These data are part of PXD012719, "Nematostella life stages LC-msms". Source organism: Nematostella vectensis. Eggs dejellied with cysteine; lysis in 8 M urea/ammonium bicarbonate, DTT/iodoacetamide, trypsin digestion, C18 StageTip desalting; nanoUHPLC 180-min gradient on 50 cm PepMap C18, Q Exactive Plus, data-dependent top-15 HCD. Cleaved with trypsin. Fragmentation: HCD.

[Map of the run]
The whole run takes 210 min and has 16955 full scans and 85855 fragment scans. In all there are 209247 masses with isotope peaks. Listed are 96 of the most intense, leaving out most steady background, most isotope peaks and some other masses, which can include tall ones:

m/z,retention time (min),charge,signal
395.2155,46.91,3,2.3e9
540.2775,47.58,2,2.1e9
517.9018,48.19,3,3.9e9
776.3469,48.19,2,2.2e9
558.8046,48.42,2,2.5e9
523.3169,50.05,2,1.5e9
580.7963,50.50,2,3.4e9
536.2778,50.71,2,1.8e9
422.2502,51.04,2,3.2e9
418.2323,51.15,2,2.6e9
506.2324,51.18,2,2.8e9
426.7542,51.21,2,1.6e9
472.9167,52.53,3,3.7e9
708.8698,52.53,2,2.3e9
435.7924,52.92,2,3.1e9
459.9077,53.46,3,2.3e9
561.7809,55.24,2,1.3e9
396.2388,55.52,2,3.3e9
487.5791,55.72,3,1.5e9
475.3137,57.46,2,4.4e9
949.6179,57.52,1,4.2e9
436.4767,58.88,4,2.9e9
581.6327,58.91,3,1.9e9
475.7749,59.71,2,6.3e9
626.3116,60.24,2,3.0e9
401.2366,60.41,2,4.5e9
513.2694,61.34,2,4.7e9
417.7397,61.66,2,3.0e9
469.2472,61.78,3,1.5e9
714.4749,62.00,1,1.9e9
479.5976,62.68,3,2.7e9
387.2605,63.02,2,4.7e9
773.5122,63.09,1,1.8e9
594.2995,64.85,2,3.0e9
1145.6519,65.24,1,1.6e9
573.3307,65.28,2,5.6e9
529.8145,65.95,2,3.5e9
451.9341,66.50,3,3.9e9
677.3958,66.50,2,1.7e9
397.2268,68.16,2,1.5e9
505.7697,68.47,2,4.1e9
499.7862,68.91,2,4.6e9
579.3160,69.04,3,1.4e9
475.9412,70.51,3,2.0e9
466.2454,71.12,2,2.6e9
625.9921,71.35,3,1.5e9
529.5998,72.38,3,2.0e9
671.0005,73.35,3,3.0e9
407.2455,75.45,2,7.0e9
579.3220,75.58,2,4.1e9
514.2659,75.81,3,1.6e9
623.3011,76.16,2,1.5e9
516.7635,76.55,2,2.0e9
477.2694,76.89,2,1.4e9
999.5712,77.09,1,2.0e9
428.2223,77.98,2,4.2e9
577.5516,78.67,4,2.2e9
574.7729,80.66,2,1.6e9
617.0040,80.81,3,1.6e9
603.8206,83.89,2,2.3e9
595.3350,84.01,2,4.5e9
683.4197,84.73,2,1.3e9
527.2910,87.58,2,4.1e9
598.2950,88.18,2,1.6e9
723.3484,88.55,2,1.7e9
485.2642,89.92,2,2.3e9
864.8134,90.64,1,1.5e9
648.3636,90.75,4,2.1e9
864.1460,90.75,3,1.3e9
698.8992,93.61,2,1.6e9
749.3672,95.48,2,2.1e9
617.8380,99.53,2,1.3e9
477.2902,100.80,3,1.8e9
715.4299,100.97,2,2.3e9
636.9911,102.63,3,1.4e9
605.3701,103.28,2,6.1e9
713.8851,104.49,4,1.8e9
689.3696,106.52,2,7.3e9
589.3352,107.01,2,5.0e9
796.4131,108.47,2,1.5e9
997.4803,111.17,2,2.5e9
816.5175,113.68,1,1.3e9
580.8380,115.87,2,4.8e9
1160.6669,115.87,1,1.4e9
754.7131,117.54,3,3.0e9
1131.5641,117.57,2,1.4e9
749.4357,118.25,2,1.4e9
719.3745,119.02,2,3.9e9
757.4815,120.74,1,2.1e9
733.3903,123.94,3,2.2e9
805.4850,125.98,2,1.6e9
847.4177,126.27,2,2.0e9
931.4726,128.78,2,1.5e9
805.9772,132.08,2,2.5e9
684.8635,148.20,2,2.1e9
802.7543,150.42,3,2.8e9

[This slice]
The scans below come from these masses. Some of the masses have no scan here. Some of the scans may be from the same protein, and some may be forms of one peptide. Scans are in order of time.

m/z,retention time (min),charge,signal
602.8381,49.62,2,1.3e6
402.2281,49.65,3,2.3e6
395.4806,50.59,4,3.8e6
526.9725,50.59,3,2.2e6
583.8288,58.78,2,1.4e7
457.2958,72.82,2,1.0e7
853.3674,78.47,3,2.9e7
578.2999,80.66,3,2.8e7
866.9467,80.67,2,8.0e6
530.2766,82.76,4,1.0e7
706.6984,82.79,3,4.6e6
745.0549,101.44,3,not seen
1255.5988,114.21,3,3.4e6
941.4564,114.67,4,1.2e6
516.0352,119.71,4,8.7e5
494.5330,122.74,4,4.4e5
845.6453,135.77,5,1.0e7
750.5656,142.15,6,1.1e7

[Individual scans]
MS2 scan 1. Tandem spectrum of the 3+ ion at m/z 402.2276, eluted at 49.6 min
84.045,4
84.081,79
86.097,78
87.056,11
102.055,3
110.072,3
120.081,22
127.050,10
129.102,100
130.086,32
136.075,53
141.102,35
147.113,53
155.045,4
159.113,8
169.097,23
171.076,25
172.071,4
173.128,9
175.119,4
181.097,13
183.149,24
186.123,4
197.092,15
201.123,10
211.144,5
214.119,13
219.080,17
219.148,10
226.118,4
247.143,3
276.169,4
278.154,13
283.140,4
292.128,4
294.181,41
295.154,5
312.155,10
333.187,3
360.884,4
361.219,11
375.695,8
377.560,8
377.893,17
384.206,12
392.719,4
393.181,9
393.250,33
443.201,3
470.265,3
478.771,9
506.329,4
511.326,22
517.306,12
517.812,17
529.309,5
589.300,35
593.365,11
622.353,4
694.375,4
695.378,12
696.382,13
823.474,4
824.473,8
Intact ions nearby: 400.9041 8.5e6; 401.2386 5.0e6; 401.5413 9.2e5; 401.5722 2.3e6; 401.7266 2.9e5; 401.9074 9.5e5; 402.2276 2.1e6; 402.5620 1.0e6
Suggested sequence: GNKPTNSIVFK
ID confidence: near certain, 99%
From: Glucose-6-phosphate isomerase (NEMVEDRAFT_v1g189712, A7SGU1)
Marked peaks: 129.102: y1-H2O; 84.081: Imm-K-NH3; 86.097: Imm-L/I; 147.113: y1; 294.181: y2; 393.250: y3; 130.086: y1-NH3; 120.081: Imm-F; 517.306: y9^2; 87.056: Imm-N; 593.365: y5; 172.071: b2; 283.140: b3-NH3; 155.045: b2-NH3; 276.169: y2-H2O; 506.329: y4

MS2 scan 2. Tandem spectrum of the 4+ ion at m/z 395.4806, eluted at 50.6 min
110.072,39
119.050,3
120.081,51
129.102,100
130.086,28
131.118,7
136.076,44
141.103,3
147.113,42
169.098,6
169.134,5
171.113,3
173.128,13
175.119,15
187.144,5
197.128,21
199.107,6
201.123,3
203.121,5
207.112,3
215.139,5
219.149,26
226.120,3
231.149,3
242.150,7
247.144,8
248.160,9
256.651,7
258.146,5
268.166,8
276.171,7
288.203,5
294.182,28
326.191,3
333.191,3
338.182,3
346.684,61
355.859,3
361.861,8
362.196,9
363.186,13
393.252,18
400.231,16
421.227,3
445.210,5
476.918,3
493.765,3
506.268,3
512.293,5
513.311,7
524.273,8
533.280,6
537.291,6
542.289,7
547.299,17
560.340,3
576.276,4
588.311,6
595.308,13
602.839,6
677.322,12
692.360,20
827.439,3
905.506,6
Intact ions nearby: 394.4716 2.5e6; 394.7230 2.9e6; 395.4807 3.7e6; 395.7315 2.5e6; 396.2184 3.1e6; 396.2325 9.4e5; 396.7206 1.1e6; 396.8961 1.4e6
Compared with scan 1, this peptide measures about 374.23 Da heavier. Shared peaks include scan 1's y1, y2 and y3.
Suggested sequence: VFKGNKPTNSIVFK
ID confidence: near certain, 99%
From: Glucose-6-phosphate isomerase (NEMVEDRAFT_v1g189712, A7SGU1)
Marked peaks: 129.102: y1-H2O; 120.081: Imm-F; 147.113: y1; 294.182: y2; 130.086: y1-NH3; 219.149: a2; 197.128: y3^2; 393.252: y3; 247.144: b2; 276.171: y2-H2O; 602.839: y11^2; 537.291: b10^2; 905.506: y8; 333.191: int FKG

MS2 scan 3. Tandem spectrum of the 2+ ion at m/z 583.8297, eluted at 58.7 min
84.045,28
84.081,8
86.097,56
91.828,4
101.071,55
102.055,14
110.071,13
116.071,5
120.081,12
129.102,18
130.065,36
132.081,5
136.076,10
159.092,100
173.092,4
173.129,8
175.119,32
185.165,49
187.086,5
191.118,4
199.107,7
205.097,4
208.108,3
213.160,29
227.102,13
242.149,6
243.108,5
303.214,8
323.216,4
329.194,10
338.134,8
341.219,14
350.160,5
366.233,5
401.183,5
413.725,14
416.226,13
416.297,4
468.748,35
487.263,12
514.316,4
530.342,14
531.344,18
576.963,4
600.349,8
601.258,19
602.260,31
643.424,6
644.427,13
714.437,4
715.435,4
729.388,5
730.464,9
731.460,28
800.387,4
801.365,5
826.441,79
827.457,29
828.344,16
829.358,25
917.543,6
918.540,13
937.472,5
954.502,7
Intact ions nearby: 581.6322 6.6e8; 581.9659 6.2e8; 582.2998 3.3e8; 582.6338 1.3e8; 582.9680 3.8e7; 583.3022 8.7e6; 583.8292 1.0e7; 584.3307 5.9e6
Suggested sequence: VIQPELASPGR
ID confidence: near certain, 99%
From: Glucose-6-phosphate isomerase (NEMVEDRAFT_v1g189712, A7SGU1)
Marked peaks: 826.441: y8; 86.097: Imm-L/I; 101.071: Imm-Q; 185.165: a2; 468.748: y9-H2O^2; 175.119: y1; 213.160: b2; 84.045: Imm-E-H2O; 413.725: y8^2; 341.219: b3; 102.055: Imm-E; 416.226: y4; 487.263: y5; 329.194: y3; 600.349: y6; 954.502: y9; 729.388: y7; 937.472: y9-NH3

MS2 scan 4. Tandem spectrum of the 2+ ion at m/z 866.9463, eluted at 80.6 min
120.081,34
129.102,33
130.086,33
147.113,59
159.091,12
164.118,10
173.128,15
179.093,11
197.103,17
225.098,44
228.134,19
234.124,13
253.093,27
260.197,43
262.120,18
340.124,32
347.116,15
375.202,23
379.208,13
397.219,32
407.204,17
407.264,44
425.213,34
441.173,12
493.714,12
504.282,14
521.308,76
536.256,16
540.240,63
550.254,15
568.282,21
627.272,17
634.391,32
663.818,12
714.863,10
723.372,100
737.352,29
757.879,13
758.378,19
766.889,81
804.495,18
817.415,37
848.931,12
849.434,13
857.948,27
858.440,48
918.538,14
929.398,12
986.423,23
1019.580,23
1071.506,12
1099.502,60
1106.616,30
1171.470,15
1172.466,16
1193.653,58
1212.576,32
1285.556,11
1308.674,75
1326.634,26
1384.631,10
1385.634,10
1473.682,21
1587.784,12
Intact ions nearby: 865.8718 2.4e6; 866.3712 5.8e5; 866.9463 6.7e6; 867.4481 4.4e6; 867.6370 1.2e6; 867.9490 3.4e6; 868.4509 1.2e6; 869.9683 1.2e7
Suggested sequence: VTSHDSSTNGLINFIK
ID confidence: near certain, 99%
From: Glucose-6-phosphate isomerase (NEMVEDRAFT_v1g189712, A7SGU1)
Marked peaks: 723.372: y13^2; 766.889: y14^2; 521.308: y4; 1308.674: y12; 540.240: b5; 1099.502: b11; 147.113: y1; 1193.653: y11; 858.440: precursor-NH3^2; 407.264: y3; 225.098: int SH; 260.197: y2; 817.415: y15^2; 120.081: Imm-F; 425.213: b4; 129.102: y1-H2O; 130.086: y1-NH3; 340.124: int SHD; 397.219: a4; 1212.576: b12; 634.391: y5; 1106.616: y10; 737.352: b14^2; 253.093: int HD; 857.948: precursor-H2O^2; 1326.634: b13; 986.423: b10; 375.202: int INF; 1019.580: y9; 1473.682: b14; 228.134: int IN; 758.378: y14-NH3^2; 804.495: y7; 262.120: int NF; 197.103: int SH-CO; 627.272: b6; 407.204: b4-H2O; 173.128: a2; 550.254: b11^2; 504.282: y4-NH3; 918.538: y8; 757.879: y14-H2O^2; 234.124: int NF-CO; 1071.506: a11; 929.398: b9; 441.173: int TSHD; 493.714: b10^2; 663.818: b13^2; 714.863: y13-NH3^2

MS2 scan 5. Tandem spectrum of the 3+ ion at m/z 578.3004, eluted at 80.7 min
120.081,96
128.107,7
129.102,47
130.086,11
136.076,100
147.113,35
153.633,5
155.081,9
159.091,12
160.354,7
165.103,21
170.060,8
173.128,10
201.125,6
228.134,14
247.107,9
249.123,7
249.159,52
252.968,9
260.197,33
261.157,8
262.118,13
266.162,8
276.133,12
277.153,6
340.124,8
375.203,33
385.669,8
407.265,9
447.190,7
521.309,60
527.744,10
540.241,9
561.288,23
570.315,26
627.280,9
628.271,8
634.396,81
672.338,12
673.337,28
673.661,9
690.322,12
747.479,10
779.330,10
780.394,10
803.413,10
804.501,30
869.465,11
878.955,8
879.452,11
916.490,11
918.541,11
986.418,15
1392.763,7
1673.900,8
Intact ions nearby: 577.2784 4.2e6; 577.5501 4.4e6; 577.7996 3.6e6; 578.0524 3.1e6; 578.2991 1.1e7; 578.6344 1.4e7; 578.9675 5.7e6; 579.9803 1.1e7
The same neutral mass as scan 4, in a different charge state and at about the same time. Shared peaks include that scan's b10, y1, y2, y3, y4, y5, y7 and y8.
Suggested sequence: VTSHDSSTNGLINFIK
ID confidence: near certain, 99%
From: Glucose-6-phosphate isomerase (NEMVEDRAFT_v1g189712, A7SGU1)
Marked peaks: 120.081: Imm-F; 634.396: y5; 521.309: y4; 129.102: y1-H2O; 147.113: y1; 260.197: y2; 375.203: int INF; 804.501: y7; 986.418: b10; 228.134: int IN; 262.118: int NF; 130.086: y1-NH3; 918.541: y8; 747.479: y6; 173.128: a2; 407.265: y3; 540.241: b5; 627.280: b6; 261.157: y4^2; 340.124: int SHD; 201.125: b2

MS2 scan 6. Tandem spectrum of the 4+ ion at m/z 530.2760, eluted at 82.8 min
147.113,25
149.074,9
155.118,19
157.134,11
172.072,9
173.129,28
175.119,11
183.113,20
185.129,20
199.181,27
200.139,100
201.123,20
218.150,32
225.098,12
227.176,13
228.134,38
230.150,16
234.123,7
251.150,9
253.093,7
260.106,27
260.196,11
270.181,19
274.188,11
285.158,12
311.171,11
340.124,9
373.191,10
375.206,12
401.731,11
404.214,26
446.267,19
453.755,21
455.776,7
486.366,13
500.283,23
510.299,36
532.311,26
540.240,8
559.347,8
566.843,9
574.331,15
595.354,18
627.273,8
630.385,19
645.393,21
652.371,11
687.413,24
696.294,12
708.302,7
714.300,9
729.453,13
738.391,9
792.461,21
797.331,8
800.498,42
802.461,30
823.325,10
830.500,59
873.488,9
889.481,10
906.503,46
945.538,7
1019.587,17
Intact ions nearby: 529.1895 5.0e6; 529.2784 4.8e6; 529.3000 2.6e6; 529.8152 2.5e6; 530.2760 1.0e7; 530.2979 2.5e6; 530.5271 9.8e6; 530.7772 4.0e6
Relative to scan 5, the neutral mass is about 385.20 Da heavier. Shared peaks include that scan's b2, b5, b6 and y1. Shifted by that mass, divided by the ion's charge: that scan's y2 to 645.393 (y6 here), y3 to 792.461 (y7 here), y4 to 906.503 (y8 here), y4^2 to 453.755 (y8^2 here), y5 to 1019.587 (y9 here).
Suggested sequence: VTSHDSSTNGLINFIKGEAK
ID confidence: near certain, 99%
From: Glucose-6-phosphate isomerase (NEMVEDRAFT_v1g189712, A7SGU1)
Marked peaks: 200.139: y2-H2O; 906.503: y8; 510.299: y9^2; 218.150: y2; 173.129: a2; 404.214: y4; 532.311: y5; 147.113: y1; 453.755: y8^2; 792.461: y7; 645.393: y6; 183.113: b2-H2O; 201.123: b2; 595.354: y11^2; 1019.587: y9; 696.294: b7-H2O; 285.158: int NGL; 375.206: int INF; 652.371: y12^2; 889.481: y8-NH3; 340.124: int SHD; 566.843: y10^2; 714.300: b7; 627.273: b6; 540.240: b5

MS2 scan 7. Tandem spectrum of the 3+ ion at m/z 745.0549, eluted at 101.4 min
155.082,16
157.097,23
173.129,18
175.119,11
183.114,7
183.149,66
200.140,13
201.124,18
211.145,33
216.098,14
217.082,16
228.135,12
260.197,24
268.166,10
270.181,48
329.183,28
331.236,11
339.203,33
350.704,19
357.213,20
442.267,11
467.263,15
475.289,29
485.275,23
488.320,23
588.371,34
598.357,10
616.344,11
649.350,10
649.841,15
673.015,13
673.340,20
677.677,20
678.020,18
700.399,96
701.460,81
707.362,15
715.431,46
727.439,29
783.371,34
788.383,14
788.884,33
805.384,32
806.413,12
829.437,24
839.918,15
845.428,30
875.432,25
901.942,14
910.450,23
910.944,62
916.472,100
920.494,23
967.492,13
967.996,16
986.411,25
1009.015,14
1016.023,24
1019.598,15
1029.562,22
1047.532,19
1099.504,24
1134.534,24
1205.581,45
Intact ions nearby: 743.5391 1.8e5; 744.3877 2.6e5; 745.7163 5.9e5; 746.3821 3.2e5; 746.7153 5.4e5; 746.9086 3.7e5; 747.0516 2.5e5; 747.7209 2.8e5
Suggested sequence: VTSHDSSTNGLINFIKGEAKL isolated at M+2
ID confidence: long shot, 35%
Lower-ranked matches: VTSHDSSTNGLIN(deam)FIKGEAKL isolated at M+1 [long shot, 25%]; VTSHDSSTN(deam)GLINFIKGEAKL isolated at M+1 [long shot, 10%]
The extra dalton could be deamidation or an isotope peak.
From: Glucose-6-phosphate isomerase (NEMVEDRAFT_v1g189712, A7SGU1), if the peptide is right
Marked peaks under the best match: 700.399: y13-NH3^2; 986.411: b10; 1099.504: b11; 260.197: y2; 1016.023: y19^2; 173.129: a2; 201.124: b2; 1019.598: y9; 442.267: y4-H2O; 331.236: y3; 183.114: b2-H2O

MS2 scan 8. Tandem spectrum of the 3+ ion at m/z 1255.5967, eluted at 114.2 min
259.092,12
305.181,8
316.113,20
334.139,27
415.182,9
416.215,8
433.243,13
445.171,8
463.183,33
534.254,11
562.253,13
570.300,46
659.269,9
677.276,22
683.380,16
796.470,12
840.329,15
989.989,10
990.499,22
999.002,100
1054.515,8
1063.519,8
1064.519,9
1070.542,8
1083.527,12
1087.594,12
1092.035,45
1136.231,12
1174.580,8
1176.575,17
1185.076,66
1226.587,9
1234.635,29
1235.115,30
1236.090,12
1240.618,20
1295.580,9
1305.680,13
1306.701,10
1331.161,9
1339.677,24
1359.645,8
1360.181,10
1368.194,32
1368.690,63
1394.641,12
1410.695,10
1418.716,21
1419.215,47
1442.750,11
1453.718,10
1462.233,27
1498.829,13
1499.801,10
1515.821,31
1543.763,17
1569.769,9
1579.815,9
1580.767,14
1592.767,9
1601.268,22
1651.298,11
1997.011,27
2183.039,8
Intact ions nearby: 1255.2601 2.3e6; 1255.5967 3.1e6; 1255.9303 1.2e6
Suggested sequence: FGEEVDYSTGPIVWGEPGTNGQHAFYQLIHQGTK isolated at M+2
ID confidence: near certain, 99%
From: Glucose-6-phosphate isomerase (NEMVEDRAFT_v1g189712, A7SGU1)
Marked peaks: 999.002: y18^2; 1185.076: y21^2; 1368.690: y25^2 iso1; 1419.215: y26^2 iso1; 570.300: y5; 1092.035: y20^2; 463.183: b4; 1368.194: y25^2; 1234.635: y10; 1462.233: y27^2; 334.139: b3; 1997.011: y18; 1339.677: y24^2; 677.276: b6; 1601.268: y29^2; 990.499: y18-NH3^2; 1418.716: y26^2; 316.113: int GEE; 1176.575: y21-NH3^2; 1543.763: y28^2; 683.380: y6; 840.329: b7; 562.253: b5; 433.243: y4; 1305.680: y11; 1394.641: b13; 1087.594: y9; 796.470: y7; 259.092: int EE; 1083.527: y20-NH3^2; 534.254: a5; 1442.750: y12; 989.989: y18-H2O^2; 1453.718: y27-NH3^2; 659.269: b6-H2O; 1295.580: b12; 1331.161: y24-NH3^2; 1592.767: y29-NH3^2; 415.182: int GEEV; 1054.515: y19-H2O^2; 2183.039: y20; 305.181: y3; 445.171: b4-H2O; 1070.542: y9-NH3; 1063.519: y19^2; 416.215: y4-NH3

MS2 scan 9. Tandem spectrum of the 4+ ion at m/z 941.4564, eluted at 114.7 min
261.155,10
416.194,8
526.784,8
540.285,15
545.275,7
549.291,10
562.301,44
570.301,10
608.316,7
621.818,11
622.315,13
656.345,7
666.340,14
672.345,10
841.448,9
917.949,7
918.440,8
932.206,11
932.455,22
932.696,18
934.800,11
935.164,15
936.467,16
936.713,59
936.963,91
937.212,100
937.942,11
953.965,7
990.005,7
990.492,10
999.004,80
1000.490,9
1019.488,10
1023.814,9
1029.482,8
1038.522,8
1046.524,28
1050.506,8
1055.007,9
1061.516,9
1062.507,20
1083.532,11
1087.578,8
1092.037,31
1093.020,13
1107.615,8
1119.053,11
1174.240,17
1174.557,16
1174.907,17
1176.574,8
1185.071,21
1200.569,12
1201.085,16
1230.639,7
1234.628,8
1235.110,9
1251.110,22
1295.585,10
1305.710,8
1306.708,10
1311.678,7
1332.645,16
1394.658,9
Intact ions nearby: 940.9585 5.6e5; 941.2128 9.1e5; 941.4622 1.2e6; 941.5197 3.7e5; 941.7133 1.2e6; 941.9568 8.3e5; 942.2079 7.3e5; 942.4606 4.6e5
Suggested sequence: FGEEVDYSTGPIVWGEPGTNGQHAFYQLIHQGTK
ID confidence: toss-up, 60%
From: Glucose-6-phosphate isomerase (NEMVEDRAFT_v1g189712, A7SGU1), if the peptide is right
Marked peaks: 937.212: precursor-NH3^4; 936.963: precursor-H2O^4; 999.004: y18^2; 1092.037: y20^2; 1185.071: y21^2; 666.340: y18^3; 1083.532: y20-NH3^2; 570.301: y5; 990.492: y18-NH3^2; 1295.585: b12; 1306.708: y11 iso1; 1055.007: y19-NH3^2; 1394.658: b13; 1234.628: y22^2; 1176.574: y21-NH3^2; 1087.578: y9; 1305.710: y11; 990.005: y18-H2O^2

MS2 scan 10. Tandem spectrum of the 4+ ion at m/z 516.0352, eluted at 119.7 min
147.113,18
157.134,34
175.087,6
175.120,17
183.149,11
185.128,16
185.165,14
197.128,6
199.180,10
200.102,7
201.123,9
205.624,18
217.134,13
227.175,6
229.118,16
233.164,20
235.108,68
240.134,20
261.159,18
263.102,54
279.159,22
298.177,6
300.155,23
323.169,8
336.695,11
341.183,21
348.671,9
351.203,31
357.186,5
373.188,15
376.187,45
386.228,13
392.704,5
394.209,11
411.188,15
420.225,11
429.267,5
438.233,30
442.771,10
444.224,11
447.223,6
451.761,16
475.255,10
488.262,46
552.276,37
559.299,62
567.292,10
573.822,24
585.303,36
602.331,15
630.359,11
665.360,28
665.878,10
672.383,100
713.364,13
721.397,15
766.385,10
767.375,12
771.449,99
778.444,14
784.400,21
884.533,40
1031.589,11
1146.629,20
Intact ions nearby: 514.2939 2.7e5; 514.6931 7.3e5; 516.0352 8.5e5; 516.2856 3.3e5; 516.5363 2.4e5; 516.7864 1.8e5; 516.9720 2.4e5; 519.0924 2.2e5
Suggested sequence: EKTPFQAIDFLVLAHGFK
ID confidence: near certain, 99%
From: BTB domain-containing protein (NEMVEDRAFT_v1g248552, A7T1W2)
Marked peaks: 672.383: y6; 771.449: y7; 235.108: int DF-CO; 559.299: y5; 263.102: int DF; 488.262: y4; 376.187: int IDF; 884.533: y8; 585.303: b5-H2O; 157.134: int AI-CO; 351.203: y3; 438.233: b4-H2O; 573.822: y10^2; 300.155: int AID; 784.400: b7-H2O; 341.183: b3-H2O; 233.164: int FL-CO; 240.134: b2-H2O; 1146.629: y10; 147.113: y1; 261.159: int FL; 185.128: int AI; 229.118: int ID; 373.188: int PFQ; 721.397: y13-NH3^2; 386.228: y7^2; 713.364: b6-H2O; 630.359: y11^2; 336.695: y6^2; 444.224: int PFQA; 665.878: y12^2; 475.255: int DFLV; 442.771: y8^2; 201.123: int ID-CO; 200.102: int QA; 447.223: int AIDF; 392.704: b7-H2O^2; 357.186: b6-H2O^2
Likely also present: TTIILTQLIGNYAK, charge 3, m/z 516.97; its peaks: 429.267: b4; 552.276: y5; 665.360: y6; 778.444: y7

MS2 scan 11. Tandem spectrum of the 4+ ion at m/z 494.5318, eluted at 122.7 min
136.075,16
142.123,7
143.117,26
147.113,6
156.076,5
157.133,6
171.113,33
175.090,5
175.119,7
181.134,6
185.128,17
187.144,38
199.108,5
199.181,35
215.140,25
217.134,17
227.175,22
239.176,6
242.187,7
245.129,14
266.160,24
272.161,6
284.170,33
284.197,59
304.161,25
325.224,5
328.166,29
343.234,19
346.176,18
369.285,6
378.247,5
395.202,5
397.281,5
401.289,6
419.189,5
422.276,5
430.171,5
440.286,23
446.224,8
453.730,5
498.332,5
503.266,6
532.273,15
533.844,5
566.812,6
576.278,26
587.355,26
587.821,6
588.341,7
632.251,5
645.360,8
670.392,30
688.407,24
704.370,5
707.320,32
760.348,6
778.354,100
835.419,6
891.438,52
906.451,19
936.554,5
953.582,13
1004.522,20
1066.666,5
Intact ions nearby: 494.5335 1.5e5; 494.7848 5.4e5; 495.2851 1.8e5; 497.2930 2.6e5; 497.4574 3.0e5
Suggested sequence: KLTPFTLGLLIAMYEHK
ID confidence: near certain, 99%
From: Glucose-6-phosphate isomerase (NEMVEDRAFT_v1g189712, A7SGU1)
Marked peaks: 778.354: y6; 284.197: int LGL; 891.438: y7; 187.144: int LT-CO; 199.181: int LL-CO; 171.113: int LG; 284.170: y2; 707.320: y5; 670.392: b6-H2O; 328.166: int TPF-H2O; 576.278: y4; 587.355: b5; 143.117: int LG-CO; 215.140: int LT; 688.407: b6; 266.160: y2-H2O; 440.286: b4; 227.175: int LL; 1004.522: y8; 343.234: b3; 346.176: int TPF; 185.128: int IA; 217.134: int PF-CO; 136.075: Imm-Y; 245.129: int PF; 953.582: b9-H2O; 446.224: y7^2; 242.187: b2; 272.161: int TLG; 157.133: int IA-CO; 147.113: y1; 760.348: y6-H2O; 587.821: y10^2; 422.276: b4-H2O; 397.281: int LGLL; 430.171: int YEH; 395.202: y3-H2O; 199.108: int TP; 533.844: b10-H2O^2; 325.224: b3-H2O; 1066.666: b10-H2O

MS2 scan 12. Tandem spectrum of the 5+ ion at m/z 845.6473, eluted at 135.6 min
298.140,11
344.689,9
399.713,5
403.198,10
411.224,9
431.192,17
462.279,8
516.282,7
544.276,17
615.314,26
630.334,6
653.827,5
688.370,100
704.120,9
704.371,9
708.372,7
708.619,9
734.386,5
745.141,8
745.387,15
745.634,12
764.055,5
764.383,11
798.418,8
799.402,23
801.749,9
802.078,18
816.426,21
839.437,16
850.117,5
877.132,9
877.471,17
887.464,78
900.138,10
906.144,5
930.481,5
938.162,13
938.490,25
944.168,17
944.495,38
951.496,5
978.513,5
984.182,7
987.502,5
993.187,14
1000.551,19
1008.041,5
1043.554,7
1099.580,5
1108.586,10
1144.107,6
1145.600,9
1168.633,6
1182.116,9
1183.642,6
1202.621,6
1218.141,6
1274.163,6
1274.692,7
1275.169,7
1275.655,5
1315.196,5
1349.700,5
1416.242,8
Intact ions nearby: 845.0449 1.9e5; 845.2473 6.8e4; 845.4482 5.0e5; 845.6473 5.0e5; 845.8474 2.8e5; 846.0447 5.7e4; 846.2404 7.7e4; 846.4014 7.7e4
Suggested sequence: MIPADFLAPIETHNPISNGLHHQILLSNFLAQPEALMK isolated at M+3
ID confidence: toss-up, 40%
Lower-ranked matches: MIPADFLAPIETHNPISN(deam)GLHHQILLSNFLAQPEALMK isolated at M+2 [long shot, 10%]; MIPADFLAPIETHNPISNGLHHQILLSN(deam)FLAQPEALMK isolated at M+2 [long shot, 5%]
The extra dalton could be deamidation or an isotope peak.
From: Glucose-6-phosphate isomerase (NEMVEDRAFT_v1g189712, A7SGU1), if the peptide is right
Marked peaks under the best match: 688.370: y6; 887.464: y8; 615.314: int PADFLA; 938.490: b9-H2O; 799.402: y7-NH3; 816.426: y7; 1000.551: y9; 544.276: int PADFL; 431.192: int PADF; 298.140: int PEA; 411.224: int APIE; 344.689: y6^2; 462.279: y4; 798.418: y7-H2O; 399.713: y7-H2O^2

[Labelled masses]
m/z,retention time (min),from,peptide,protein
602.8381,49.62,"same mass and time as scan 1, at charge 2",GNKPTNSIVFK,Glucose-6-phosphate isomerase (A7SGU1)
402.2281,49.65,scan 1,GNKPTNSIVFK,Glucose-6-phosphate isomerase (A7SGU1)
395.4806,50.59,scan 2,VFKGNKPTNSIVFK,Glucose-6-phosphate isomerase (A7SGU1)
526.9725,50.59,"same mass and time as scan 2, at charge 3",VFKGNKPTNSIVFK,Glucose-6-phosphate isomerase (A7SGU1)
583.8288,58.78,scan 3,VIQPELASPGR,Glucose-6-phosphate isomerase (A7SGU1)
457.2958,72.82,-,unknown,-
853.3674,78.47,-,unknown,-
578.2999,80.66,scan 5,VTSHDSSTNGLINFIK,Glucose-6-phosphate isomerase (A7SGU1)
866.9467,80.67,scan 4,VTSHDSSTNGLINFIK,Glucose-6-phosphate isomerase (A7SGU1)
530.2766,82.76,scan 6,VTSHDSSTNGLINFIKGEAK,Glucose-6-phosphate isomerase (A7SGU1)
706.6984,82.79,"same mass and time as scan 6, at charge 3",VTSHDSSTNGLINFIKGEAK,Glucose-6-phosphate isomerase (A7SGU1)
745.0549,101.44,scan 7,VTSHDSSTNGLINFIKGEAKL isolated at M+2 (only a guess),"Glucose-6-phosphate isomerase (A7SGU1), if the peptide is right"
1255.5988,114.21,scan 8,FGEEVDYSTGPIVWGEPGTNGQHAFYQLIHQGTK isolated at M+2,Glucose-6-phosphate isomerase (A7SGU1)
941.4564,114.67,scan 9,FGEEVDYSTGPIVWGEPGTNGQHAFYQLIHQGTK (uncertain),"Glucose-6-phosphate isomerase (A7SGU1), if the peptide is right"
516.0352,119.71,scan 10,EKTPFQAIDFLVLAHGFK,BTB domain-containing protein (A7T1W2)
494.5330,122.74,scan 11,KLTPFTLGLLIAMYEHK,Glucose-6-phosphate isomerase (A7SGU1)
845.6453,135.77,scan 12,MIPADFLAPIETHNPISNGLHHQILLSNFLAQPEALMK isolated at M+3 (only a guess),"Glucose-6-phosphate isomerase (A7SGU1), if the peptide is right"
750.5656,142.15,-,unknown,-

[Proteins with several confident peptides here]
- Scans 1, 2, 3, 4, 5, 6, 8 and 11: 7 peptides of Glucose-6-phosphate isomerase (NEMVEDRAFT_v1g189712, A7SGU1). These scans cover residues 369-402, 469-499 and 526-556 of its 557 residues. Scans 7, 9 and 12 may belong here too.